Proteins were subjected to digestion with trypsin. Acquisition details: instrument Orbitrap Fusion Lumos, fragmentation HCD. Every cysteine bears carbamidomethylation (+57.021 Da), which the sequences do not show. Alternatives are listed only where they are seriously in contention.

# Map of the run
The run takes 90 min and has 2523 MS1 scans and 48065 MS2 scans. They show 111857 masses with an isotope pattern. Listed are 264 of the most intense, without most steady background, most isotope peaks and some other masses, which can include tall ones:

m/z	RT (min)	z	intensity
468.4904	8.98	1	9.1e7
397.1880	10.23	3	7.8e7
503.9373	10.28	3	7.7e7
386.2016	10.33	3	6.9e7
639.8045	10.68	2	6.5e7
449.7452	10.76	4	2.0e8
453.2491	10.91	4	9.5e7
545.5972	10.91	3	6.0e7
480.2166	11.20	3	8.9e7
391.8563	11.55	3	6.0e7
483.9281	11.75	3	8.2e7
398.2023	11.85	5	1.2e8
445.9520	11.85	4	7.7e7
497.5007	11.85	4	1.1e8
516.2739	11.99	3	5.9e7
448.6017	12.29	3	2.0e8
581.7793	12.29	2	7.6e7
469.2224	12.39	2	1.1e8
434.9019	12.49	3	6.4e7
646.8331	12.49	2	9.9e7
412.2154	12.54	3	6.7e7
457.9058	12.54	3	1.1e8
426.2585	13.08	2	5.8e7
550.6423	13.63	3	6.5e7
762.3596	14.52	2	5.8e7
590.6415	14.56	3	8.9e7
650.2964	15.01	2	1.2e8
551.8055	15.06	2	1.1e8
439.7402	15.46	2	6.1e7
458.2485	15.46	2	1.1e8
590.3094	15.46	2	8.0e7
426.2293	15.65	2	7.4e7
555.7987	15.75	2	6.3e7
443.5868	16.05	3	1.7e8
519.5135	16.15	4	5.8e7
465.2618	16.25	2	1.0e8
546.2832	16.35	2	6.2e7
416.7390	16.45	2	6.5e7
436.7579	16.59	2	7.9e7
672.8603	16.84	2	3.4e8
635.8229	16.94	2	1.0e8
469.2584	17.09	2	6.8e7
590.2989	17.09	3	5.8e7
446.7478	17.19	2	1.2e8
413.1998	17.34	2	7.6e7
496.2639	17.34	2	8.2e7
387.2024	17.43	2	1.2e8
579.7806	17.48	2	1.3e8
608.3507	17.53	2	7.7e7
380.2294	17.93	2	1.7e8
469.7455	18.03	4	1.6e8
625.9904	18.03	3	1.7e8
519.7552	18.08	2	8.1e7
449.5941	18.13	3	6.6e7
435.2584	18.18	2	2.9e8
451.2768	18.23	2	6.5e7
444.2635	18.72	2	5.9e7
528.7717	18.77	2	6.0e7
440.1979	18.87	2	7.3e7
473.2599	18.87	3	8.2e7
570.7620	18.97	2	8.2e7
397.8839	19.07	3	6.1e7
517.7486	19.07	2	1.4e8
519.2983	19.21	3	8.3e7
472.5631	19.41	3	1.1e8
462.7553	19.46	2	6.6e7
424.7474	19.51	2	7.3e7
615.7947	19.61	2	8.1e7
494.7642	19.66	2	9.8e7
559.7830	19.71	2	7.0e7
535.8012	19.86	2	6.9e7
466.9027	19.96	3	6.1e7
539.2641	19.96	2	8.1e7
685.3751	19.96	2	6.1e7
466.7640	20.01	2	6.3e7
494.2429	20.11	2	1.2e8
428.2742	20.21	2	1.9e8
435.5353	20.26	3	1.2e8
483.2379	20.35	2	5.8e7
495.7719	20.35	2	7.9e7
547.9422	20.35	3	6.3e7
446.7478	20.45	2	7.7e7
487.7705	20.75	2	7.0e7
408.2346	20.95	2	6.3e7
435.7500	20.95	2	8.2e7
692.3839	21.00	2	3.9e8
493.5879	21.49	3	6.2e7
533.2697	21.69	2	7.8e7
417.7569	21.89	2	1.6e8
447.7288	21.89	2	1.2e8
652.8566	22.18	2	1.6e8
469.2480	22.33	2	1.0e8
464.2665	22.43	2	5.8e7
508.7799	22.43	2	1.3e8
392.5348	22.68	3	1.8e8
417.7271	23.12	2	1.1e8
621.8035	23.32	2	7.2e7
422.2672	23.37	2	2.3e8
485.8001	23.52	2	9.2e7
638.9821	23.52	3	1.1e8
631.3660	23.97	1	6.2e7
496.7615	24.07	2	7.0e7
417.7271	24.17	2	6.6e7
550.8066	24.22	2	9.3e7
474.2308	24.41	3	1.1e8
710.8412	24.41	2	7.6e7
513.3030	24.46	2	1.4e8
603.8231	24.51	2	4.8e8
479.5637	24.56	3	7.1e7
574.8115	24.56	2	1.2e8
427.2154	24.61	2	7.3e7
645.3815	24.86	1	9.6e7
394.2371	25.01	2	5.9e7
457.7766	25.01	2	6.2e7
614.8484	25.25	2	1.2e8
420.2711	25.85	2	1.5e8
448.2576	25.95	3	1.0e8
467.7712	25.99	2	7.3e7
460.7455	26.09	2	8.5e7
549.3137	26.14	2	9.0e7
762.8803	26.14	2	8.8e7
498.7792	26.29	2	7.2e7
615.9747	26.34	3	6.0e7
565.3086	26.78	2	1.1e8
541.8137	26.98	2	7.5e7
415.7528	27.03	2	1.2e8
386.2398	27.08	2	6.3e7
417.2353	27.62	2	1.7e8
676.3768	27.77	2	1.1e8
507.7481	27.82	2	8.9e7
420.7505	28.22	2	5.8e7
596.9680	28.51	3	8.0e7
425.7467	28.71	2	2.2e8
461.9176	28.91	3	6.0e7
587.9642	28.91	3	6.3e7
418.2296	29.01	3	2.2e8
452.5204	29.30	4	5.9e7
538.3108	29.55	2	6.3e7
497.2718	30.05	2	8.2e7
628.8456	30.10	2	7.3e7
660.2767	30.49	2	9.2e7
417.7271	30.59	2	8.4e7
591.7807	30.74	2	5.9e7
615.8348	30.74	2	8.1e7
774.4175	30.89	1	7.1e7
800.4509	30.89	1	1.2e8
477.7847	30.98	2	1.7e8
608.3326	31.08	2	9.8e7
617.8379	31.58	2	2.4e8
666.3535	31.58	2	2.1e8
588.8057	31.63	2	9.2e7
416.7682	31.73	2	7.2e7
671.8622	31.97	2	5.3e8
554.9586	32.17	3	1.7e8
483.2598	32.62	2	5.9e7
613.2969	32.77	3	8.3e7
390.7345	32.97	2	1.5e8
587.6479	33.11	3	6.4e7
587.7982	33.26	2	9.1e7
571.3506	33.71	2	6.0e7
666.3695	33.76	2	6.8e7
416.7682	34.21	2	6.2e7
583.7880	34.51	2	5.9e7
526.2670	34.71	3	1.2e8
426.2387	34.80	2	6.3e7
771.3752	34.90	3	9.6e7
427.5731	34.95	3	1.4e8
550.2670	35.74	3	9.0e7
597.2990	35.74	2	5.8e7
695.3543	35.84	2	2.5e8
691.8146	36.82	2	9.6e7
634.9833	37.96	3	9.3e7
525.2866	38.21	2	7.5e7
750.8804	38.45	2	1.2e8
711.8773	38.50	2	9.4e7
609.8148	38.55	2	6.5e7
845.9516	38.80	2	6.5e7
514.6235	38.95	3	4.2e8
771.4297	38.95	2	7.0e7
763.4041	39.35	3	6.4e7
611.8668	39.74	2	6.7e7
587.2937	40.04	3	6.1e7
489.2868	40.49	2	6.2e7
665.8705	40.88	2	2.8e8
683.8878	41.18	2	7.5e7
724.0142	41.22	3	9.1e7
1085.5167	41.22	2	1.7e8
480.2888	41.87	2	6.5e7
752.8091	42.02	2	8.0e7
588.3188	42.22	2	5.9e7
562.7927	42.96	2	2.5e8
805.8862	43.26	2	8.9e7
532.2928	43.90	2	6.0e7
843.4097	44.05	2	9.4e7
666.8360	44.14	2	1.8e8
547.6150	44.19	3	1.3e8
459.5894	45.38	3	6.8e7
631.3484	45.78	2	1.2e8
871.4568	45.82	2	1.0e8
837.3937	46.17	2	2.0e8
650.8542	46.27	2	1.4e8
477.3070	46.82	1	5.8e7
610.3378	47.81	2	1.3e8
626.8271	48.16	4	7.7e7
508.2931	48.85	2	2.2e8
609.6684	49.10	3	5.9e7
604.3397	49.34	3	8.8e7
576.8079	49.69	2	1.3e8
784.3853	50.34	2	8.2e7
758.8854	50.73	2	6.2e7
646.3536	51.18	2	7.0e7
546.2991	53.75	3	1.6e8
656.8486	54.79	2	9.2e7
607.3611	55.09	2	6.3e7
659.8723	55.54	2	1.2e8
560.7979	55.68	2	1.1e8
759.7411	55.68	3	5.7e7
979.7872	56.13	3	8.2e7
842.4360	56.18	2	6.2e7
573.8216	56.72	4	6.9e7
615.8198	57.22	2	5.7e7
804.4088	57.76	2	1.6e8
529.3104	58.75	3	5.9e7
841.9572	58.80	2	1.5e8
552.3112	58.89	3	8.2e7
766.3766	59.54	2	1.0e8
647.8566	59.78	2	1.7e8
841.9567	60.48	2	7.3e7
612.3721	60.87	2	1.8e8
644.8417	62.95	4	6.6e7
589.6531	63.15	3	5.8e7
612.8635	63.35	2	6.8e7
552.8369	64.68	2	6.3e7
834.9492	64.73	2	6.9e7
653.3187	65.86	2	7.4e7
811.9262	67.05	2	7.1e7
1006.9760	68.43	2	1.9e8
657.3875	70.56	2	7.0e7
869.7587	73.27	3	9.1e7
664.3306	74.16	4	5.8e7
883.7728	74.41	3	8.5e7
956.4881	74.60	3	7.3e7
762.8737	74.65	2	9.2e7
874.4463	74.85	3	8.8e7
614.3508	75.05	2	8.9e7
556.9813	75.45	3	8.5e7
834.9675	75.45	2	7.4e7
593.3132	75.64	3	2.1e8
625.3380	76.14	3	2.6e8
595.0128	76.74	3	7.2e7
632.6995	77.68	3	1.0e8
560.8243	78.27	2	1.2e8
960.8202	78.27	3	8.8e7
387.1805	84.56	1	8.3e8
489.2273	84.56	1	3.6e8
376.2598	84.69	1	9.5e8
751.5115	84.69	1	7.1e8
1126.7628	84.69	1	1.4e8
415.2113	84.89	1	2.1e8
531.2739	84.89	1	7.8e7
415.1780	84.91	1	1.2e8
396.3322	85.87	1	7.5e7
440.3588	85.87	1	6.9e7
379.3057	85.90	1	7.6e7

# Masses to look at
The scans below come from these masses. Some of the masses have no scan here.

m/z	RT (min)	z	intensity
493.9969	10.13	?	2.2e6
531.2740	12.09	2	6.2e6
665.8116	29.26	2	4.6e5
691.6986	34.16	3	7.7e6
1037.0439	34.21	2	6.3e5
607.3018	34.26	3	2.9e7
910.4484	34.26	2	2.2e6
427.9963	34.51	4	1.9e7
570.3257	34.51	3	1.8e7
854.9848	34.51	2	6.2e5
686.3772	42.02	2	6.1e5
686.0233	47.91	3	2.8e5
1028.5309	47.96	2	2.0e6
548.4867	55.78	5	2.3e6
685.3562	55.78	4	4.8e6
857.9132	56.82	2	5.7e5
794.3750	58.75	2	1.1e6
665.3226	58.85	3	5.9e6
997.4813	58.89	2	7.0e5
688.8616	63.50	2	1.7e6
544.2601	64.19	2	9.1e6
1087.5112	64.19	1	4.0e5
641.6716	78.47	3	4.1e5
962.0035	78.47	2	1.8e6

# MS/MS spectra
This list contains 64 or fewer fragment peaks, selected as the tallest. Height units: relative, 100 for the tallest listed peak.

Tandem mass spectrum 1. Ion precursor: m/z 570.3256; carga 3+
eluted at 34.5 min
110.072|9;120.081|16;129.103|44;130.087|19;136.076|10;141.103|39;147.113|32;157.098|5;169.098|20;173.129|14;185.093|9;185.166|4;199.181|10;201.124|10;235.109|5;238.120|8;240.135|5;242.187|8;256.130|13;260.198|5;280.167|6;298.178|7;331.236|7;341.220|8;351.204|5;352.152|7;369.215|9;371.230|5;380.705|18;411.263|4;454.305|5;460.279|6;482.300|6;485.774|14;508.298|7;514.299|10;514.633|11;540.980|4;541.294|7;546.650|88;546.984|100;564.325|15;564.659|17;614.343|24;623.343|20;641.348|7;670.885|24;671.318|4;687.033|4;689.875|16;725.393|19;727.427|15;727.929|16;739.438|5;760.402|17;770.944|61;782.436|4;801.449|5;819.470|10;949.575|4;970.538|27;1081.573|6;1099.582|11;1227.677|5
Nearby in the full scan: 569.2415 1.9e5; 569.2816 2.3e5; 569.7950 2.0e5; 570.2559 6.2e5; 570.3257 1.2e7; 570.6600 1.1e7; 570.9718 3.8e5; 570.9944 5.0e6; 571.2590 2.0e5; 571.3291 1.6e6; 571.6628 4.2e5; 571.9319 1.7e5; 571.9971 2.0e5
Identified fragments:
147.113: y(1) +K
260.198: y(2) +I
331.236: y(3) +A
460.279: y(4) +E
623.343: y(5) +Y
760.402: y(6) +H
380.705: y(6)^2+
970.538: y(8) +PL
485.774: y(8)^2+
1099.582: y(9) +E
1227.677: y(10) +K
614.343: y(10)^2+
670.885: y(11)^2+ +I
727.427: y(12)^2+ +L
770.944: y(13)^2+ +S
514.299: y(13)^3+
819.470: y(14)^2+ +P
546.650: y(14)^3+
169.098: b(2) +AP
256.130: b(3) +S
369.215: b(4) +L
482.300: b(5) +I
739.438: b(7) +KE
949.575: b(9) +PL
689.875: b(12)^2+ +HYE
725.393: b(13)^2+ +A
129.103: y(1)-H2O
130.087: y(1)-NH3
242.187: y(2)-H2O
1081.573: y(9)-H2O
541.294: y(9)-H2O^2+
238.120: b(3)-H2O
351.204: b(4)-H2O
141.103: a(2)
341.220: a(4)
454.305: a(5)
564.325: precursor-H2O^3+
157.098: int. PS-CO
173.129: int. SL-CO
185.093: int. PS
201.124: int. SL
280.167: int. PSL-H2O
298.178: int. PSL
371.230: int. IKE
411.263: int. PSLI
110.072: immonium H
136.076: immonium Y
514.633: y(13)^3+ isotope
546.984: y(14)^3+ isotope
564.659: precursor-H2O^3+ isotope
727.929: y(12)^2+ isotope
Candidate sequences:
* APSLIKEPLHYEAIK (confident)

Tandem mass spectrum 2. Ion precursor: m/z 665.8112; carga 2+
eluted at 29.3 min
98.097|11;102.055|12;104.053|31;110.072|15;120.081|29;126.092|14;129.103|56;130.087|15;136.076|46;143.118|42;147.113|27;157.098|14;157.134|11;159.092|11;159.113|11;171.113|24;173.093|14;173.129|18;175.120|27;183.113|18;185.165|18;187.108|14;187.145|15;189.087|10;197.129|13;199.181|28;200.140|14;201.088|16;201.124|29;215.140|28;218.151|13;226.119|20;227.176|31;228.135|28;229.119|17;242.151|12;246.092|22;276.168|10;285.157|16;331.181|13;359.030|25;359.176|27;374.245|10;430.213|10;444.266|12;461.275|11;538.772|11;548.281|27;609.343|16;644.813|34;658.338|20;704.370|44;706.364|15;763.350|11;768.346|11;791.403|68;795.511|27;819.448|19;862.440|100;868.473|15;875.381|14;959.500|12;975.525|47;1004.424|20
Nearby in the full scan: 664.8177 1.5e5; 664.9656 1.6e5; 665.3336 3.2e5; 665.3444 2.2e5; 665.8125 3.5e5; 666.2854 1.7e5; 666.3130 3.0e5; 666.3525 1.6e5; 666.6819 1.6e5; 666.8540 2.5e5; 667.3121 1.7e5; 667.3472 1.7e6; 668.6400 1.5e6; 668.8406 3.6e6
Identified fragments:
147.113: y(1) +K
218.151: y(2) +A
875.381: y(7)
1004.424: y(8) +E
228.135: b(3) +GGI
129.103: y(1)-H2O
130.087: y(1)-NH3
201.124: y(2)-NH3
200.140: a(3)
102.055: immonium E
136.076: immonium Y
Candidate sequences:
* GGIVEDTYYDAK (fairly confident)

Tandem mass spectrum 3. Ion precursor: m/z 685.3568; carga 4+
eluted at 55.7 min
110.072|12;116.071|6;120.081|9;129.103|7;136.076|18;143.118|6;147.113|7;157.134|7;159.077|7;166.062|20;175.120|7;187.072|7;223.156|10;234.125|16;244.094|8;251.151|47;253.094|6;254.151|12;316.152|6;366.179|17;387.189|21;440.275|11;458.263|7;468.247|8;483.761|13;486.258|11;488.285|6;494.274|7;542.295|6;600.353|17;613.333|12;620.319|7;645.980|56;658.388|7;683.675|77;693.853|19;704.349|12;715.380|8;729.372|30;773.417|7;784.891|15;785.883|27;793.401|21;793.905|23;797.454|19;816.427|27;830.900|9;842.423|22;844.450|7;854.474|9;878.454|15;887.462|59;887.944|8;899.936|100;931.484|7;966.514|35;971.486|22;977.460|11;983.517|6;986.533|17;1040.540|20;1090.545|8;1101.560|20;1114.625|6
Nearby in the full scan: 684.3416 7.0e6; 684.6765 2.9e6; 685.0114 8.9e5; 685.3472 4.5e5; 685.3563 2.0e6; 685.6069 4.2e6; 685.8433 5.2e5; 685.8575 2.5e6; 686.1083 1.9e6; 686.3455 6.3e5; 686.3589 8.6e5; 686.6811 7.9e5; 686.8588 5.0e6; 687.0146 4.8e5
Identified fragments: nothing assigned
Candidate sequences: no peptide assigned

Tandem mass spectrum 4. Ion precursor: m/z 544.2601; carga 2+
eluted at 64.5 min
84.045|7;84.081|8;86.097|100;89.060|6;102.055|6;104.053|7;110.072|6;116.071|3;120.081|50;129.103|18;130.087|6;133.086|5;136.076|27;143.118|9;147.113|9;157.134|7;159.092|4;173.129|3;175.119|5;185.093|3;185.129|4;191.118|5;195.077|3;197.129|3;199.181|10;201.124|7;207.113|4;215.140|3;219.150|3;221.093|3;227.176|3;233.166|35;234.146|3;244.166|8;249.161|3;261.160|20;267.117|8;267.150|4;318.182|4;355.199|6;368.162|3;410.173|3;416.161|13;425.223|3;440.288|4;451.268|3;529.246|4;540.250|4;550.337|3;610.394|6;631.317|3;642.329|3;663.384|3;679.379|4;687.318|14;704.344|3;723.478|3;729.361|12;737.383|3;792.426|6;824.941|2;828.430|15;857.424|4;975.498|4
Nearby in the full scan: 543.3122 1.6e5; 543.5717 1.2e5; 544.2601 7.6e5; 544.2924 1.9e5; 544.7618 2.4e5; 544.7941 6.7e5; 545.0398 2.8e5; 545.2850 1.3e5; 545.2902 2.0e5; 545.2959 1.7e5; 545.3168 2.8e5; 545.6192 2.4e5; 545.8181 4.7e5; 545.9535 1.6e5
Identified fragments:
147.113: y(1) +K
425.223: y(3) +FM
540.250: y(4) +D
687.318: y(5) +F
857.424: y(7) +GI
129.103: y(1)-H2O
130.087: y(1)-NH3
102.055: a(1)
318.182: int. GIF
410.173: int. FDF
84.045: immonium E-H2O
84.081: immonium K-NH3
86.097: immonium L/I
104.053: immonium M
120.081: immonium F
Candidate sequences:
* ETGIFDFMK (confident)

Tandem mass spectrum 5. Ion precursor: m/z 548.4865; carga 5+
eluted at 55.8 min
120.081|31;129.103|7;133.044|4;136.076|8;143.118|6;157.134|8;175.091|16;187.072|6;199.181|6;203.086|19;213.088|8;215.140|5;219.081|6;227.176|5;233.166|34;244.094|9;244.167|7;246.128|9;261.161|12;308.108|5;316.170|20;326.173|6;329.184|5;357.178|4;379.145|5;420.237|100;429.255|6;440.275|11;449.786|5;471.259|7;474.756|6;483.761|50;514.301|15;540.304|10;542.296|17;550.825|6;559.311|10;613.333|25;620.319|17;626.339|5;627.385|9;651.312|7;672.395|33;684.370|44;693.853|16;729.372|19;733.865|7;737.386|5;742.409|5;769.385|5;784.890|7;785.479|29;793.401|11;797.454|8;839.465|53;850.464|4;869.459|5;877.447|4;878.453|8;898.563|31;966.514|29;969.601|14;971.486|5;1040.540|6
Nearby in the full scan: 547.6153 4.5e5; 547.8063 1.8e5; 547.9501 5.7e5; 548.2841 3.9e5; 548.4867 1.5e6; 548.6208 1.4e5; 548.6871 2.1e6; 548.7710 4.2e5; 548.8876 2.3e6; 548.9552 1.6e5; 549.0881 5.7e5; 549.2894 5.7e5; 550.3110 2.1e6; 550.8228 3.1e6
Identified fragments: nothing assigned
Candidate sequences: none found

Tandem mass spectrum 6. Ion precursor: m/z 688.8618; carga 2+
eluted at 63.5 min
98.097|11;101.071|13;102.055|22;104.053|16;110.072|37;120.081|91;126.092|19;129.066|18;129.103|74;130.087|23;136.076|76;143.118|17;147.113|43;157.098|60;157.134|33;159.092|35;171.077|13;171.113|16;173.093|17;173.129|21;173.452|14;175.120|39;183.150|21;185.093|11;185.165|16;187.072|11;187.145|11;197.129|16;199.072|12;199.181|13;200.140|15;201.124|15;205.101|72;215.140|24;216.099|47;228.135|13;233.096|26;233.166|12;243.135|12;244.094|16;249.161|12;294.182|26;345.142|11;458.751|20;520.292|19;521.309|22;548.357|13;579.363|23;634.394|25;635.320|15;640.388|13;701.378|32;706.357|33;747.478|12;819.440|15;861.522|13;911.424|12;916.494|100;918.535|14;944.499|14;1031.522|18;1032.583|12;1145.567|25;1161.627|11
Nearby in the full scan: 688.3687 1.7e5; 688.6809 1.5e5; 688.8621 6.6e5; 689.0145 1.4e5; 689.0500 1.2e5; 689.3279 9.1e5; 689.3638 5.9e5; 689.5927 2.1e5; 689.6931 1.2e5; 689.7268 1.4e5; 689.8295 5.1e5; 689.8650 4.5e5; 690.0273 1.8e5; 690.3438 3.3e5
Identified fragments:
147.113: y(1) +K
294.182: y(2) +F
521.309: y(4) +NL
634.394: y(5) +L
747.478: y(6) +I
861.522: y(7) +N
1032.583: y(9) +NG
1161.627: y(10) +E
216.099: b(2) +TN
345.142: b(3) +E
129.103: y(1)-H2O
130.087: y(1)-NH3
199.072: b(2)-NH3
102.055: immonium E
120.081: immonium F
Candidate sequences:
* TNENGNILNLFK (confident)

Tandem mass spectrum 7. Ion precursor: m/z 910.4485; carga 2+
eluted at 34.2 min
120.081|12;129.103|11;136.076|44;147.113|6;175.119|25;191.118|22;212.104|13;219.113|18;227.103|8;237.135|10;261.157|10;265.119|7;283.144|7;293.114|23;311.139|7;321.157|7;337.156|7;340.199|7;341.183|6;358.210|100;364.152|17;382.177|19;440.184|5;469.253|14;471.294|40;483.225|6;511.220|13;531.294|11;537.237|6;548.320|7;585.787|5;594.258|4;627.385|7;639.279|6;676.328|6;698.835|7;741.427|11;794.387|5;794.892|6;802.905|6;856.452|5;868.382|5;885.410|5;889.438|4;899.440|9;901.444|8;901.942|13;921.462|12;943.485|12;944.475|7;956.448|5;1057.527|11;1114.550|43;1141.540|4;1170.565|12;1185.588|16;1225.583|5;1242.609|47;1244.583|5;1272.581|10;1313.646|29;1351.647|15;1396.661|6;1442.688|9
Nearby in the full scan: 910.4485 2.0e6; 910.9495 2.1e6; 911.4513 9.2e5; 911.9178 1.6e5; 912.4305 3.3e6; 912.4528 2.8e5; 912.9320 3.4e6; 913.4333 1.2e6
Identified fragments:
175.119: y(1) +R
548.320: y(4) +PLY
921.462: y(8)
1351.647: y(12)
676.328: y(12)^2+
802.905: y(14)^2+ +PR
469.253: b(5)
899.440: b(9)
1141.540: b(12) +GGQ
1272.581: b(13) +M
321.157: y(2)-NH3
531.294: y(4)-NH3
794.387: y(14)-NH3^2+
1244.583: a(13)
901.444: precursor-H2O^2+
901.942: precursor-NH3^2+
120.081: immonium F
136.076: immonium Y
794.892: y(14)-NH3^2+ isotope
Candidate sequences:
* SGAPRPGFEGGQMPLYR (fairly confident)

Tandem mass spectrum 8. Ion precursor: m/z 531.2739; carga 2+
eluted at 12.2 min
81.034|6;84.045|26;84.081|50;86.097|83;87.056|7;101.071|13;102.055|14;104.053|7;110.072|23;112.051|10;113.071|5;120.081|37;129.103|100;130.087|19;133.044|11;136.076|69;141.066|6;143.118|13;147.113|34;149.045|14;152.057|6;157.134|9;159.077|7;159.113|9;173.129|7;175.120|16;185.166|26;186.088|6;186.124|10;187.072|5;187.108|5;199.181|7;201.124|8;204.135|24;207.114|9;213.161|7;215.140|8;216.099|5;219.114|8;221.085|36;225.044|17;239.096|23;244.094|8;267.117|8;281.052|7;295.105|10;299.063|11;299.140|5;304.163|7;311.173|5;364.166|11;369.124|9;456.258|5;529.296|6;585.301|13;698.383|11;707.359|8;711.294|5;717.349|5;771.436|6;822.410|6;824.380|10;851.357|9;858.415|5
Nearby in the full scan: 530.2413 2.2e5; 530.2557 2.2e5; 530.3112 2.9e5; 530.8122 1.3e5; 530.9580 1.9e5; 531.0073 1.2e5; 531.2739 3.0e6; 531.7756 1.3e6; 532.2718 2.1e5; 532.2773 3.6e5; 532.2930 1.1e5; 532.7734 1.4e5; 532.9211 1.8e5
Identified fragments:
147.113: y(1) +K
204.135: y(2) +G
364.166: y(3) +C
456.258: b(4)
585.301: b(5) +E
698.383: b(6) +I
858.415: b(7) +C
129.103: y(1)-H2O
130.087: y(1)-NH3
186.124: y(2)-H2O
187.108: y(2)-NH3
84.045: immonium E-H2O
84.081: immonium K-NH3
86.097: immonium L/I
102.055: immonium E
133.044: immonium C(cam)
Candidate sequences:
* ARLDEICGK (fairly confident)

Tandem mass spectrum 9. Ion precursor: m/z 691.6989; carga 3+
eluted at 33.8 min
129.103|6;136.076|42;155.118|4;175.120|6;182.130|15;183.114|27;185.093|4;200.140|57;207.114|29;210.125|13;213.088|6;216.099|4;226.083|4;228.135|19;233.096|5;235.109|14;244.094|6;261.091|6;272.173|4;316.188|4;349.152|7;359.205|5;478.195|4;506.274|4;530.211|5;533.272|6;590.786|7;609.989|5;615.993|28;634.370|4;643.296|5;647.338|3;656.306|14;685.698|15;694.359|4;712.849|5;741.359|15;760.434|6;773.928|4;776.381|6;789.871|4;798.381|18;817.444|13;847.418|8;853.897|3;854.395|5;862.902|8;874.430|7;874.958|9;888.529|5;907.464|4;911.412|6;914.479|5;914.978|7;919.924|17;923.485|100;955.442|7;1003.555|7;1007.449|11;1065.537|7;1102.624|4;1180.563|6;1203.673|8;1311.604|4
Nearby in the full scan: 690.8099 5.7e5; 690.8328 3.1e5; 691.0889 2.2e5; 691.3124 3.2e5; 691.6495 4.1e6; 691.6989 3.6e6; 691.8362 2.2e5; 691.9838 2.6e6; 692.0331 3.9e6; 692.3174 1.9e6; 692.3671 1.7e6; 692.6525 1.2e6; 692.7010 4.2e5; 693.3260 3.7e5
Identified fragments:
175.120: y(1) +R
760.434: y(7)
888.529: y(8) +K
1003.555: y(9) +D
1102.624: y(10) +V
1203.673: y(11) +T
773.928: y(14)^2+ +TEI
817.444: y(15)^2+ +S
874.958: y(16)^2+ +D
923.485: y(17)^2+ +P
615.993: y(17)^3+
228.135: b(2) +QV
914.479: y(17)-H2O^2+
914.978: y(17)-NH3^2+
210.125: b(2)-H2O
200.140: a(2)
685.698: precursor-H2O^3+
530.211: int. PDSTE
643.296: int. PDSTEI
Candidate sequences:
* QVPDSTEITVDKNTGTLVR (confident)

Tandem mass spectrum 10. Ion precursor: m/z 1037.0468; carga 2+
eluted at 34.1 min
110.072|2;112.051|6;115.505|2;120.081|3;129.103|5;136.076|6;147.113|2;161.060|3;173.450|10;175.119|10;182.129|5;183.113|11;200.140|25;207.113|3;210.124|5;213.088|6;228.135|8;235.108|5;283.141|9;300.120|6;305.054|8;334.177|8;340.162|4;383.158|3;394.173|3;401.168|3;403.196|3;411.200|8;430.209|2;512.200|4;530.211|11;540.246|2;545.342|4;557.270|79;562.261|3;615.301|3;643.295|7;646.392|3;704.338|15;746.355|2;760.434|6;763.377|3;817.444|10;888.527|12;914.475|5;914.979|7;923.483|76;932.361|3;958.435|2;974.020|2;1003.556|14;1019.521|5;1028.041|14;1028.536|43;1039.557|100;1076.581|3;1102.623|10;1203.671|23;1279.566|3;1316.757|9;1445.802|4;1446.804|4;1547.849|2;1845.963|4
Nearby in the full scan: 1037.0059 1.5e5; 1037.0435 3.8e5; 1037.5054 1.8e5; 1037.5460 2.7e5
The same neutral mass as scan 9, at another charge and at about the same time. Shared peaks include that scan's y(1), y(7), y(8), y(9), y(10), y(11), y(15)^2+ and y(17)^2+.
Identified fragments:
175.119: y(1) +R
545.342: y(5)
646.392: y(6) +T
760.434: y(7) +N
888.527: y(8) +K
1003.556: y(9) +D
1102.623: y(10) +V
1203.671: y(11) +T
1316.757: y(12) +I
1445.802: y(13) +E
817.444: y(15)^2+ +ST
1845.963: y(17) +PD
923.483: y(17)^2+
228.135: b(2) +QV
914.475: y(17)-H2O^2+
914.979: y(17)-NH3^2+
210.124: b(2)-H2O
200.140: a(2)
1028.041: precursor-H2O^2+
1028.536: precursor-NH3^2+
213.088: int. PD
300.120: int. PDS
401.168: int. PDST
530.211: int. PDSTE
643.295: int. PDSTEI
1446.804: y(13) isotope
Candidate sequences:
* QVPDSTEITVDKNTGTLVR (confident)

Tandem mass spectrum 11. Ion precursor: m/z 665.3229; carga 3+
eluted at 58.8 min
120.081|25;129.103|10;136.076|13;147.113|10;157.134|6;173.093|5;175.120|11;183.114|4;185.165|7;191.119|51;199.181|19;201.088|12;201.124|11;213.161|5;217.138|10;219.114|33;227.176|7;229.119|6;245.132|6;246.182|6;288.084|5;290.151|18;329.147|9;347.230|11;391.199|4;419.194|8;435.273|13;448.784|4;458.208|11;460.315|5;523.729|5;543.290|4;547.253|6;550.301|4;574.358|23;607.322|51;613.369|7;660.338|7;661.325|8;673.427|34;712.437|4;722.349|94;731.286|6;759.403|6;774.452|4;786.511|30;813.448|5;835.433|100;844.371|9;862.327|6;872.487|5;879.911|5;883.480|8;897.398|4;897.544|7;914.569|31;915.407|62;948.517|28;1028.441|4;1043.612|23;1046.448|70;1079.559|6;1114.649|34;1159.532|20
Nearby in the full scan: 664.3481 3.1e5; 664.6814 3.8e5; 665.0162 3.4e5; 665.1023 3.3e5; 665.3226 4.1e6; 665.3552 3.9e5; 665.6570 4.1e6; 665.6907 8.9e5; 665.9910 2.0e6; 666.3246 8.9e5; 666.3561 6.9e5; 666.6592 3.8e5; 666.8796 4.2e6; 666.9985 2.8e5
Identified fragments:
175.120: y(1) +R
435.273: y(3) +FI
550.301: y(4) +D
607.322: y(5) +G
722.349: y(6) +D
835.433: y(7) +I
948.517: y(8) +I
1079.559: y(9) +M
844.371: b(8)
915.407: b(9) +A
458.208: b(9)^2+
1046.448: b(10) +M
523.729: b(10)^2+
1159.532: b(11) +I
897.398: b(9)-H2O
1028.441: b(10)-H2O
157.134: a(2)
173.093: int. EA-CO
199.181: int. II-CO
201.088: int. EA
201.124: int. ID-CO
217.138: int. MI-CO
227.176: int. II
229.119: int. ID
245.132: int. MI
288.084: int. GDD
120.081: immonium F
Candidate sequences:
* LADKGDDEAMIIDGDFIR (confident)

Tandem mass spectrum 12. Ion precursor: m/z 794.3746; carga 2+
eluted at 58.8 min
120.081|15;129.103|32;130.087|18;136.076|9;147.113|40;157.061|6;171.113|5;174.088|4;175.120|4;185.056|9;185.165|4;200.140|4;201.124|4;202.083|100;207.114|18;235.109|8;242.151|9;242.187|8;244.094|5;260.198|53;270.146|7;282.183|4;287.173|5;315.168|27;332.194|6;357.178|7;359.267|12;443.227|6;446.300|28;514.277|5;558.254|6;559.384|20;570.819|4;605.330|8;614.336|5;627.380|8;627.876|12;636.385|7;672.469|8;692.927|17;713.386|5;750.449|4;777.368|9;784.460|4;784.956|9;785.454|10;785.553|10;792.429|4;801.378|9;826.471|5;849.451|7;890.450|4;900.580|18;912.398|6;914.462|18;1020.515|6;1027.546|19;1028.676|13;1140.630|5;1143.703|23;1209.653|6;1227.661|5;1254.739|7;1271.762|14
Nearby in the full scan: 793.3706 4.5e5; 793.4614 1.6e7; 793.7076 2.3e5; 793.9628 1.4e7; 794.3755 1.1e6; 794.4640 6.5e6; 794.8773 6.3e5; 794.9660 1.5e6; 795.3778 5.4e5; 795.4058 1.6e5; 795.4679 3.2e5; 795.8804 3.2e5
Identified fragments:
147.113: y(1) +K
260.198: y(2) +L
792.429: y(8)
849.451: y(9) +G
1020.515: y(11) +GN
235.109: b(2) +SF
129.103: y(1)-H2O
130.087: y(1)-NH3
242.187: y(2)-H2O
207.114: a(2)
244.094: int. DAG
120.081: immonium F
Candidate sequences:
* SFFDAGNGPSGFSGLK (fairly confident)
Likely co-fragmented peptide: SNIQDKDLILSVLK (2+), giving b(2) 202.083, b(3) 315.168, y(3) 359.267, b(4) 443.227, y(4) 446.300, b(5) 558.254, y(5) 559.384, y(6) 672.469, y(7) 785.553, b(7) 801.378, y(8) 900.580, b(8) 914.462, b(9) 1027.546, y(9) 1028.676, b(10) 1140.630, y(10) 1143.703, b(11) 1227.661, y(11) 1271.762

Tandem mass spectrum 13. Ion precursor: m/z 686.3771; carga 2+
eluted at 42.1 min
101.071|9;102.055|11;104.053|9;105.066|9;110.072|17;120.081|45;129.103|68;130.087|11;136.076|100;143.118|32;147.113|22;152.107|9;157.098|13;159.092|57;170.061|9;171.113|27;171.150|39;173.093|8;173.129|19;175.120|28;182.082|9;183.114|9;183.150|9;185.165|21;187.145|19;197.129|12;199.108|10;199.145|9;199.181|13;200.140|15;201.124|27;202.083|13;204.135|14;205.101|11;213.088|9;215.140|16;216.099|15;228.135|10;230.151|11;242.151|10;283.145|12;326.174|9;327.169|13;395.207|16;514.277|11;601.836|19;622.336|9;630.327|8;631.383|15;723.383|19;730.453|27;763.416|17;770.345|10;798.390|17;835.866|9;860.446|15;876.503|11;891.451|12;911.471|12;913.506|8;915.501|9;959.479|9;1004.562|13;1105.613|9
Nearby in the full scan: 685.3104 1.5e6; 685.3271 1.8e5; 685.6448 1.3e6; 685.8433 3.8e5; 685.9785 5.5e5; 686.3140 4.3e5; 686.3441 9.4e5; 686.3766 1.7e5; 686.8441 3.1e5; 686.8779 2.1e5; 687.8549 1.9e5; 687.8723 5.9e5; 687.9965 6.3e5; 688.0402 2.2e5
Identified fragments:
175.120: y(1) +R
630.327: y(6)
915.501: y(9) +TAI
215.140: b(2) +LT
197.129: b(2)-H2O
326.174: b(3)-H2O
187.145: a(2)
102.055: immonium E
Candidate sequences:
* LTELTAISPVDGR (fairly confident)

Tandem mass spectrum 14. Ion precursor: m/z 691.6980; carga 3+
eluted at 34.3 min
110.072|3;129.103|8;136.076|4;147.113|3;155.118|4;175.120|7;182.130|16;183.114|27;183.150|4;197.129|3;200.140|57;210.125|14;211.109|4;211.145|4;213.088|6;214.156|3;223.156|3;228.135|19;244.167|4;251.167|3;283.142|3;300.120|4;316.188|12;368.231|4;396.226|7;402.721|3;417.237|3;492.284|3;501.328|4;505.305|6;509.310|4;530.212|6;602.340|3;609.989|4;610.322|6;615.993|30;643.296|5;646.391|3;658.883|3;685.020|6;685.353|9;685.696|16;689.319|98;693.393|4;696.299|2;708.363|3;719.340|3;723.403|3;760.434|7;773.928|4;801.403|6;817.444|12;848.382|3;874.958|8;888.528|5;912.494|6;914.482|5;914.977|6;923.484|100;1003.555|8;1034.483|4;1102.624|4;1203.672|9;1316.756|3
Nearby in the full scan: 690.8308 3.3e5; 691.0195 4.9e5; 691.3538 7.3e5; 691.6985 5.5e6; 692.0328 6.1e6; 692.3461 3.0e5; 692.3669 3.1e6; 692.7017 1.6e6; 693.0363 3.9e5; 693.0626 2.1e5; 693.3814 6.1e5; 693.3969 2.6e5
The same precursor as scan 9 and at about the same time. Recurring here: that scan's y(9), y(10), y(11), y(14)^2+, y(15)^2+, y(16)^2+, y(17)^2+ and y(17)^3+.
Identified fragments:
175.120: y(1) +R
646.391: y(6)
760.434: y(7) +N
888.528: y(8) +K
1003.555: y(9) +D
1102.624: y(10) +V
1203.672: y(11) +T
602.340: y(11)^2+
1316.756: y(12) +I
658.883: y(12)^2+
723.403: y(13)^2+ +E
773.928: y(14)^2+ +T
817.444: y(15)^2+ +S
874.958: y(16)^2+ +D
923.484: y(17)^2+ +P
615.993: y(17)^3+
228.135: b(2) +QV
914.482: y(17)-H2O^2+
914.977: y(17)-NH3^2+
210.125: b(2)-H2O
211.109: b(2)-NH3
200.140: a(2)
685.696: precursor-H2O^3+
197.129: int. VP
213.088: int. PD
300.120: int. PDS
530.212: int. PDSTE
643.296: int. PDSTEI
Candidate sequences:
* QVPDSTEITVDKNTGTLVR (confident)

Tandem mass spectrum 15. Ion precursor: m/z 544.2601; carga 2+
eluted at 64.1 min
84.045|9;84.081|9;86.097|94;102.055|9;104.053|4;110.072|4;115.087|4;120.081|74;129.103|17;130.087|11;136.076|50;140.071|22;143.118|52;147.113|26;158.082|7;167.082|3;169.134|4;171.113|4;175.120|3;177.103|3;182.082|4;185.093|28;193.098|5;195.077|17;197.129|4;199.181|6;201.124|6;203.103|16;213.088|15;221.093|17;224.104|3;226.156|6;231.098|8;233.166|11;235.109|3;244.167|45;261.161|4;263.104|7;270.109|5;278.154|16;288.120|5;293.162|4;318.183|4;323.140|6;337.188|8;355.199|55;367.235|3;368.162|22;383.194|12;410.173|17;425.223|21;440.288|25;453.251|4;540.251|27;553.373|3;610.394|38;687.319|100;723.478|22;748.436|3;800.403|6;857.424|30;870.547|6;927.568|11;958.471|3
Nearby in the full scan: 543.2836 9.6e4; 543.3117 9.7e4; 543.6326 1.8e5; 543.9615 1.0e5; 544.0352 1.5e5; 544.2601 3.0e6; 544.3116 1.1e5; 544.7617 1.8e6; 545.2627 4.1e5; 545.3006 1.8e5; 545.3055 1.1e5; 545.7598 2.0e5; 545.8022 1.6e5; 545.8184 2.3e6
The same precursor as scan 4 and at about the same time. Shared peaks include that scan's y(1), y(3), y(4), y(5) and y(7).
Identified fragments:
147.113: y(1) +K
278.154: y(2) +M
425.223: y(3) +F
540.251: y(4) +D
687.319: y(5) +F
800.403: y(6) +I
857.424: y(7) +G
958.471: y(8) +T
231.098: b(2) +ET
288.120: b(3) +G
129.103: y(1)-H2O
130.087: y(1)-NH3
213.088: b(2)-H2O
270.109: b(3)-H2O
383.194: b(4)-H2O
102.055: a(1)
203.103: a(2)
143.118: int. GI-CO
171.113: int. GI
233.166: int. IF-CO
235.109: int. FD-CO
261.161: int. IF
263.104: int. FD
318.183: int. GIF
410.173: int. FDF
84.045: immonium E-H2O
84.081: immonium K-NH3
86.097: immonium L/I
104.053: immonium M
120.081: immonium F
Candidate sequences:
* ETGIFDFMK (confident)

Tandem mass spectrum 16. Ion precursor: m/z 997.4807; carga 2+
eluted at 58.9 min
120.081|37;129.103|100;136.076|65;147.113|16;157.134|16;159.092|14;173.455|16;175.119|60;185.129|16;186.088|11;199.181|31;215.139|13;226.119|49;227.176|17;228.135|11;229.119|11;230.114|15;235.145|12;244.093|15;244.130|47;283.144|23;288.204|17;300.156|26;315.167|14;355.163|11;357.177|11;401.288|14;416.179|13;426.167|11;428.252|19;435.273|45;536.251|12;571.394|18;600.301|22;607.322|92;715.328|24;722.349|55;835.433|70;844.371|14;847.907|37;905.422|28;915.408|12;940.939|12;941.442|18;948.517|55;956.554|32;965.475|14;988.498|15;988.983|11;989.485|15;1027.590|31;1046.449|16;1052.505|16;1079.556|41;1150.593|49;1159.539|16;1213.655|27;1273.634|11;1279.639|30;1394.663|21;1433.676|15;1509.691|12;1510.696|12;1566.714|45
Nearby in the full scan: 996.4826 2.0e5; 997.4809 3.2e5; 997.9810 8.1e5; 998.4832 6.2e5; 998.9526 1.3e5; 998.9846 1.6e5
The same neutral mass as scan 11, in a different charge state and at about the same time. The peaks in common include scan 11's b(11), y(1), y(3), y(5), y(6), y(7), y(8) and y(9).
Identified fragments:
175.119: y(1) +R
288.204: y(2) +I
435.273: y(3) +F
607.322: y(5) +GD
722.349: y(6) +D
835.433: y(7) +I
948.517: y(8) +I
1079.556: y(9) +M
1150.593: y(10) +A
1279.639: y(11) +E
1394.663: y(12) +D
1509.691: y(13) +D
1566.714: y(14) +G
847.907: y(15)^2+ +K
905.422: y(16)^2+ +D
940.939: y(17)^2+ +A
185.129: b(2) +LA
300.156: b(3) +D
428.252: b(4) +K
600.301: b(6) +GD
715.328: b(7) +D
844.371: b(8) +E
915.408: b(9) +A
1046.449: b(10) +M
1159.539: b(11) +I
157.134: a(2)
199.181: int. II-CO
227.176: int. II
229.119: int. ID
244.130: int. DK
315.167: int. ADK
416.179: int. DKGD
120.081: immonium F
941.442: y(17)^2+ isotope
1510.696: y(13) isotope
Candidate sequences:
* LADKGDDEAMIIDGDFIR (confident)

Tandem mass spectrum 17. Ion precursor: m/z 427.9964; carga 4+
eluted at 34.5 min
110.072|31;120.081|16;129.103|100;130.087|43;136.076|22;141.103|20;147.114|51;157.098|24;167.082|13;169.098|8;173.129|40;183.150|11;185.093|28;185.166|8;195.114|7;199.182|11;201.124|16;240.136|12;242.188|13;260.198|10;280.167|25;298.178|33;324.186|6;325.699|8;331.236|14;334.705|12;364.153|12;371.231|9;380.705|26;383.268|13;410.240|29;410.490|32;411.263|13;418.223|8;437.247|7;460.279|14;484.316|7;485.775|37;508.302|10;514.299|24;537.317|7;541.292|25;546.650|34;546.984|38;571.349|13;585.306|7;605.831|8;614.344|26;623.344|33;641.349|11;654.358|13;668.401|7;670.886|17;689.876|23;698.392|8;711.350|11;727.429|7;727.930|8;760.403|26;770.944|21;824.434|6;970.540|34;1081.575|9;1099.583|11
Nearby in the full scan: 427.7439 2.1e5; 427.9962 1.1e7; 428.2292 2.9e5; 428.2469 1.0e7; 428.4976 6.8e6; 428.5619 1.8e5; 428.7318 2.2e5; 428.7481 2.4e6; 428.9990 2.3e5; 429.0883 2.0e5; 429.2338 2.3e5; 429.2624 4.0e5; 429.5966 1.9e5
The same neutral mass as scan 1, in a different charge state and at about the same time. Shared peaks include that scan's y(8)^2+, y(9), y(10)^2+, y(11)^2+, y(12)^2+, y(13)^2+, y(13)^3+ and y(14)^3+.
Identified fragments:
147.114: y(1) +K
260.198: y(2) +I
331.236: y(3) +A
460.279: y(4) +E
623.344: y(5) +Y
760.403: y(6) +H
380.705: y(6)^2+
437.247: y(7)^2+ +L
970.540: y(8) +P
485.775: y(8)^2+
324.186: y(8)^3+
1099.583: y(9) +E
614.344: y(10)^2+ +K
670.886: y(11)^2+ +I
727.429: y(12)^2+ +L
770.944: y(13)^2+ +S
514.299: y(13)^3+
546.650: y(14)^3+ +P
169.098: b(2) +AP
689.876: b(12)^2+
129.103: y(1)-H2O
130.087: y(1)-NH3
242.188: y(2)-H2O
1081.575: y(9)-H2O
541.292: y(9)-H2O^2+
605.831: y(10)-NH3^2+
410.240: b(8)-NH3^2+
141.103: a(2)
157.098: int. PS-CO
167.082: int. PS-H2O
173.129: int. SL-CO
185.093: int. PS
201.124: int. SL
280.167: int. PSL-H2O
298.178: int. PSL
364.153: int. YEA
371.231: int. IKE
411.263: int. PSLI
484.316: int. LIKE
668.401: int. PSLIKE
711.350: int. PLHYEA
110.072: immonium H
136.076: immonium Y
546.984: y(14)^3+ isotope
727.930: y(12)^2+ isotope
Candidate sequences:
* APSLIKEPLHYEAIK (confident)

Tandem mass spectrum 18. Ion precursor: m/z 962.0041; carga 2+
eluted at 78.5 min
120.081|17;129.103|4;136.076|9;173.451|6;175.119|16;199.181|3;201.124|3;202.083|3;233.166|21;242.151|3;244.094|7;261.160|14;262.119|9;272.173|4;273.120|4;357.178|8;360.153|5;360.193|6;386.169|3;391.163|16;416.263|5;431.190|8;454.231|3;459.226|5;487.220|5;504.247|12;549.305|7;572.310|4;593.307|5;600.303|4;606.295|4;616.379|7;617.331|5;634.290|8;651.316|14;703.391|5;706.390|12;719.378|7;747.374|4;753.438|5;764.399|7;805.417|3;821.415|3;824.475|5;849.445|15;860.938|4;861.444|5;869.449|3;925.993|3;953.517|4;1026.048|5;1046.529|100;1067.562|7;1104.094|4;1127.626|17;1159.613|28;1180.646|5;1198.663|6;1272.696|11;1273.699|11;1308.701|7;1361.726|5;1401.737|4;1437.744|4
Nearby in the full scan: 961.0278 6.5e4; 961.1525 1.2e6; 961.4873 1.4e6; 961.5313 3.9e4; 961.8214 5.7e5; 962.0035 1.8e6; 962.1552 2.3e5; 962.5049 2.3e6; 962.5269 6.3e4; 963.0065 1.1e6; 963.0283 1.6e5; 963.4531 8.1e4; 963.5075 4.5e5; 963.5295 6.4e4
Identified fragments:
175.119: y(1) +R
593.307: y(5)
706.390: y(6) +L
821.415: y(7) +D
1046.529: y(9) +PQ
1159.613: y(10) +I
1272.696: y(11) +I
1401.737: y(12) +E
261.160: b(2) +FI
651.316: b(5) +FNE
764.399: b(6) +I
273.120: y(2)-NH3
634.290: b(5)-NH3
747.374: b(6)-NH3
233.166: a(2)
244.094: int. NE
262.119: int. FN
357.178: int. NEI
391.163: int. FNE
454.231: int. IPQD
504.247: int. IFNE
120.081: immonium F
1273.699: y(11) isotope
Candidate sequences:
* FIFNEIIPQDLGFVDR (confident)

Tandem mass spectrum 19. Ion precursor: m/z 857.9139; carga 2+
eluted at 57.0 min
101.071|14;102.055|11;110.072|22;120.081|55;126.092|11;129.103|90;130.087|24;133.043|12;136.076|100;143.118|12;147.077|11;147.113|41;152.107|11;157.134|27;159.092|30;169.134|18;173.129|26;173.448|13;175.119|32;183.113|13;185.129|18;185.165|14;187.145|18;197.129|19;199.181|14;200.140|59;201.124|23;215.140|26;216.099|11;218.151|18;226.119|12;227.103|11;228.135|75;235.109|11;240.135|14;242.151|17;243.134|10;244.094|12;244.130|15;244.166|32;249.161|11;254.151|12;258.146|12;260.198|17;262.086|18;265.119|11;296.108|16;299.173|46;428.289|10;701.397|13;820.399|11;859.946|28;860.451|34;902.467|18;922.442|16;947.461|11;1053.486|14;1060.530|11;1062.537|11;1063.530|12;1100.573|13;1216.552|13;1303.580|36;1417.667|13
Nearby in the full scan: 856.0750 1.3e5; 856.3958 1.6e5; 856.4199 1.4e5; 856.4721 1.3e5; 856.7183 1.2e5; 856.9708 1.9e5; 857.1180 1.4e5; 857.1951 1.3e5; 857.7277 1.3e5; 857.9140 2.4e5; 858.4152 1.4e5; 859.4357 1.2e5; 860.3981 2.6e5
Identified fragments:
175.119: y(1) +R
922.442: y(8)
1053.486: y(9) +M
1216.552: y(10) +Y
1303.580: y(11) +S
228.135: b(2) +NL
299.173: b(3) +A
200.140: a(2)
101.071: immonium Q
102.055: immonium E
136.076: immonium Y
Candidate sequences:
* NLAISYMNEAQAYAR (confident)

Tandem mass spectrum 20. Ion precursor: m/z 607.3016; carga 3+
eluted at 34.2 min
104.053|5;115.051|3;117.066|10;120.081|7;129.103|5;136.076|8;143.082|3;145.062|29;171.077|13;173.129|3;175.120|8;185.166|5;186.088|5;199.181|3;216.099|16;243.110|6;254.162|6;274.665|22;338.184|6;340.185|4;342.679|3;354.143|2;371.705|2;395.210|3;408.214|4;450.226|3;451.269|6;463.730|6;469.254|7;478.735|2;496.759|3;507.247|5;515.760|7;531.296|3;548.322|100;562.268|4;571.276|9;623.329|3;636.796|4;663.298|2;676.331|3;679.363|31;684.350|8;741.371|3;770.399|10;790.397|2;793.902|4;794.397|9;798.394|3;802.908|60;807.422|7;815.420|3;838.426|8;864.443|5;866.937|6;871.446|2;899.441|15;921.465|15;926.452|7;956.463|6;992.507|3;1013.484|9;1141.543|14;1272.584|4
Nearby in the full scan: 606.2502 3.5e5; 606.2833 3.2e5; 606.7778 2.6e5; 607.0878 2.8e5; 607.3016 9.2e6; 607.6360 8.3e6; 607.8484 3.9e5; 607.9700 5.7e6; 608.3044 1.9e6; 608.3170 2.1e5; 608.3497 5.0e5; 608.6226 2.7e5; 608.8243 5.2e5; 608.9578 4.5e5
Same neutral mass as scan 7, at another charge and at about the same time. Recurring here: scan 7's b(9), b(12), b(13), y(1), y(4), y(8), y(12)^2+ and y(14)^2+.
Identified fragments:
175.120: y(1) +R
338.184: y(2) +Y
451.269: y(3) +L
548.322: y(4) +P
274.665: y(4)^2+
679.363: y(5) +M
340.185: y(5)^2+
807.422: y(6) +Q
864.443: y(7) +G
921.465: y(8) +G
676.331: y(12)^2+
802.908: y(14)^2+ +PR
838.426: y(15)^2+ +A
866.937: y(16)^2+ +G
145.062: b(2) +SG
216.099: b(3) +A
469.254: b(5) +PR
623.329: b(7) +PG
770.399: b(8) +F
899.441: b(9) +E
450.226: b(9)^2+
956.463: b(10) +G
478.735: b(10)^2+
1013.484: b(11) +G
507.247: b(11)^2+
1141.543: b(12) +Q
571.276: b(12)^2+
1272.584: b(13) +M
636.796: b(13)^2+
531.296: y(4)-NH3
790.397: y(6)-NH3
793.902: y(14)-H2O^2+
794.397: y(14)-NH3^2+
562.268: b(12)-H2O^2+
117.066: a(2)
871.446: a(9)
115.051: int. GG
186.088: int. GQ
243.110: int. GGQ
254.162: int. PR
684.350: int. PRPGFE
104.053: immonium M
120.081: immonium F
136.076: immonium Y
Candidate sequences:
* SGAPRPGFEGGQMPLYR (confident)

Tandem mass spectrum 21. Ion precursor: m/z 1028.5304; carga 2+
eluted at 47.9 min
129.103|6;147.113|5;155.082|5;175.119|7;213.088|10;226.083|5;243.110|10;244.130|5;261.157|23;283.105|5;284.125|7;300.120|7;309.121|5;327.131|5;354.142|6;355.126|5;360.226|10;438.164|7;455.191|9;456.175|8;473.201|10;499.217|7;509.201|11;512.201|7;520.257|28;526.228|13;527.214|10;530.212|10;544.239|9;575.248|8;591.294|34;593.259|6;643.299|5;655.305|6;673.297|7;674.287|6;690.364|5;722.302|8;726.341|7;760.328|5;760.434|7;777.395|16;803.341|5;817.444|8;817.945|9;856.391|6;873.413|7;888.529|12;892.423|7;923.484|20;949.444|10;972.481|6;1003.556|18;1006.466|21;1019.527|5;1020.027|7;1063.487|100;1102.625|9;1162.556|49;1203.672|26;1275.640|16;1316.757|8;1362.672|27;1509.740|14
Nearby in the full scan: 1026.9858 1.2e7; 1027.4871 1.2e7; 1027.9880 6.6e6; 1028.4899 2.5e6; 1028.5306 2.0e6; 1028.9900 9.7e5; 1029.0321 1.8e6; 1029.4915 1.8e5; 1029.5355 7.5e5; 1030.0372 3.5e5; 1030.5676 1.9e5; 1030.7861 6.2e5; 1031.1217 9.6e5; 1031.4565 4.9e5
Compared with scan 14, the neutral mass is about 17.03 Da lighter. Shared peaks include that scan's y(7), y(8), y(9), y(10), y(11), y(12), y(15)^2+ and y(17)^2+.
Identified fragments:
175.119: y(1) +R
760.434: y(7)
888.529: y(8) +K
1003.556: y(9) +D
1102.625: y(10) +V
1203.672: y(11) +T
1316.757: y(12) +I
817.444: y(15)^2+ +STE
923.484: y(17)^2+ +PD
593.259: b(6)-H2O
722.302: b(7)-H2O
1019.527: precursor-H2O^2+
1020.027: precursor-NH3^2+
817.945: y(15)^2+ isotope
Candidate sequences:
* [-17.0265]-QVPDSTEITVDKNTGTLVR (confident)
Likely co-fragmented peptide: ATENGAFSLVGGGDSVACVNK (2+), giving y(1) 147.113, y(2) 261.157, y(3) 360.226, b(5) 473.201, y(4) 520.257, b(6) 544.239, y(5) 591.294, y(6) 690.364, y(7) 777.395, y(8) 892.423, y(9) 949.444, y(10) 1006.466, y(11) 1063.487, y(12) 1162.556, y(13) 1275.640, y(14) 1362.672, y(15) 1509.740

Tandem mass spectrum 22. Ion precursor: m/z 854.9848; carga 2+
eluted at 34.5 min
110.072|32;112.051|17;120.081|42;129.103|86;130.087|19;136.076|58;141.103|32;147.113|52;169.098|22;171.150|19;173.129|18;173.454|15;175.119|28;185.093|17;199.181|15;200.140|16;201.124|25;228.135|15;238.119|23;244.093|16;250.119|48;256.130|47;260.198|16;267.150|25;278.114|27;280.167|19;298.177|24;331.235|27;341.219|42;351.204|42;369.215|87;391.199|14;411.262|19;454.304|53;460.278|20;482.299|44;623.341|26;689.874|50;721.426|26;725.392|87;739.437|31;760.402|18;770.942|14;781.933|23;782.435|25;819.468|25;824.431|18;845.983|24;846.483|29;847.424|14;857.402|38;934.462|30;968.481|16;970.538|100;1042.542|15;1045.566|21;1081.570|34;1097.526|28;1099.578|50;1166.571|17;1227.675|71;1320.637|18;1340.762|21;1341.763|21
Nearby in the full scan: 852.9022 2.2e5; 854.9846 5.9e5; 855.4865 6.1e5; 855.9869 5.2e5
The same neutral mass as scan 1, at another charge and at about the same time. Recurring here: that scan's y(4), y(5), y(6), y(8), y(9), y(10), y(13)^2+ and y(14)^2+.
Identified fragments:
147.113: y(1) +K
260.198: y(2) +I
331.235: y(3) +A
460.278: y(4) +E
623.341: y(5) +Y
760.402: y(6) +H
970.538: y(8) +PL
1099.578: y(9) +E
1227.675: y(10) +K
1340.762: y(11) +I
770.942: y(13)^2+ +SL
819.468: y(14)^2+ +P
169.098: b(2) +AP
256.130: b(3) +S
369.215: b(4) +L
482.299: b(5) +I
739.437: b(7) +KE
689.874: b(12)^2+
725.392: b(13)^2+ +A
781.933: b(14)^2+ +I
129.103: y(1)-H2O
130.087: y(1)-NH3
1081.570: y(9)-H2O
238.119: b(3)-H2O
351.204: b(4)-H2O
721.426: b(7)-H2O
141.103: a(2)
228.135: a(3)
341.219: a(4)
454.304: a(5)
845.983: precursor-H2O^2+
173.129: int. SL-CO
185.093: int. PS
201.124: int. SL
280.167: int. PSL-H2O
298.177: int. PSL
411.262: int. PSLI
110.072: immonium H
136.076: immonium Y
782.435: b(14)^2+ isotope
846.483: precursor-H2O^2+ isotope
1341.763: y(11) isotope
Candidate sequences:
* APSLIKEPLHYEAIK (confident)

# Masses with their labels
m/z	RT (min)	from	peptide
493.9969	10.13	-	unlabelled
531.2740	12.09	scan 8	ARLDEICGK
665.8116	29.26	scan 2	GGIVEDTYYDAK
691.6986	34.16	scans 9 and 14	QVPDSTEITVDKNTGTLVR
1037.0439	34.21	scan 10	QVPDSTEITVDKNTGTLVR
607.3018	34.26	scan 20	SGAPRPGFEGGQMPLYR
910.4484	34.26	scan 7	SGAPRPGFEGGQMPLYR
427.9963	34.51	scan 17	APSLIKEPLHYEAIK
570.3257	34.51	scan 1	APSLIKEPLHYEAIK
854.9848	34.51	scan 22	APSLIKEPLHYEAIK
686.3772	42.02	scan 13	LTELTAISPVDGR
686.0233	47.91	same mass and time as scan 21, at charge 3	[-17.0265]-QVPDSTEITVDKNTGTLVR
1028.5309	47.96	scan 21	[-17.0265]-QVPDSTEITVDKNTGTLVR
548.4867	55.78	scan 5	unlabelled
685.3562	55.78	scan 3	unlabelled
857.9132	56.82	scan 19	NLAISYMNEAQAYAR
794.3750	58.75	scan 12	SFFDAGNGPSGFSGLK
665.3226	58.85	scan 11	LADKGDDEAMIIDGDFIR
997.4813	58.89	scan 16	LADKGDDEAMIIDGDFIR
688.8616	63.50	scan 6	TNENGNILNLFK
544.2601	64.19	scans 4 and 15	ETGIFDFMK
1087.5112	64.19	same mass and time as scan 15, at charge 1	ETGIFDFMK
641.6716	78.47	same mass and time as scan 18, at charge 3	FIFNEIIPQDLGFVDR
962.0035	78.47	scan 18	FIFNEIIPQDLGFVDR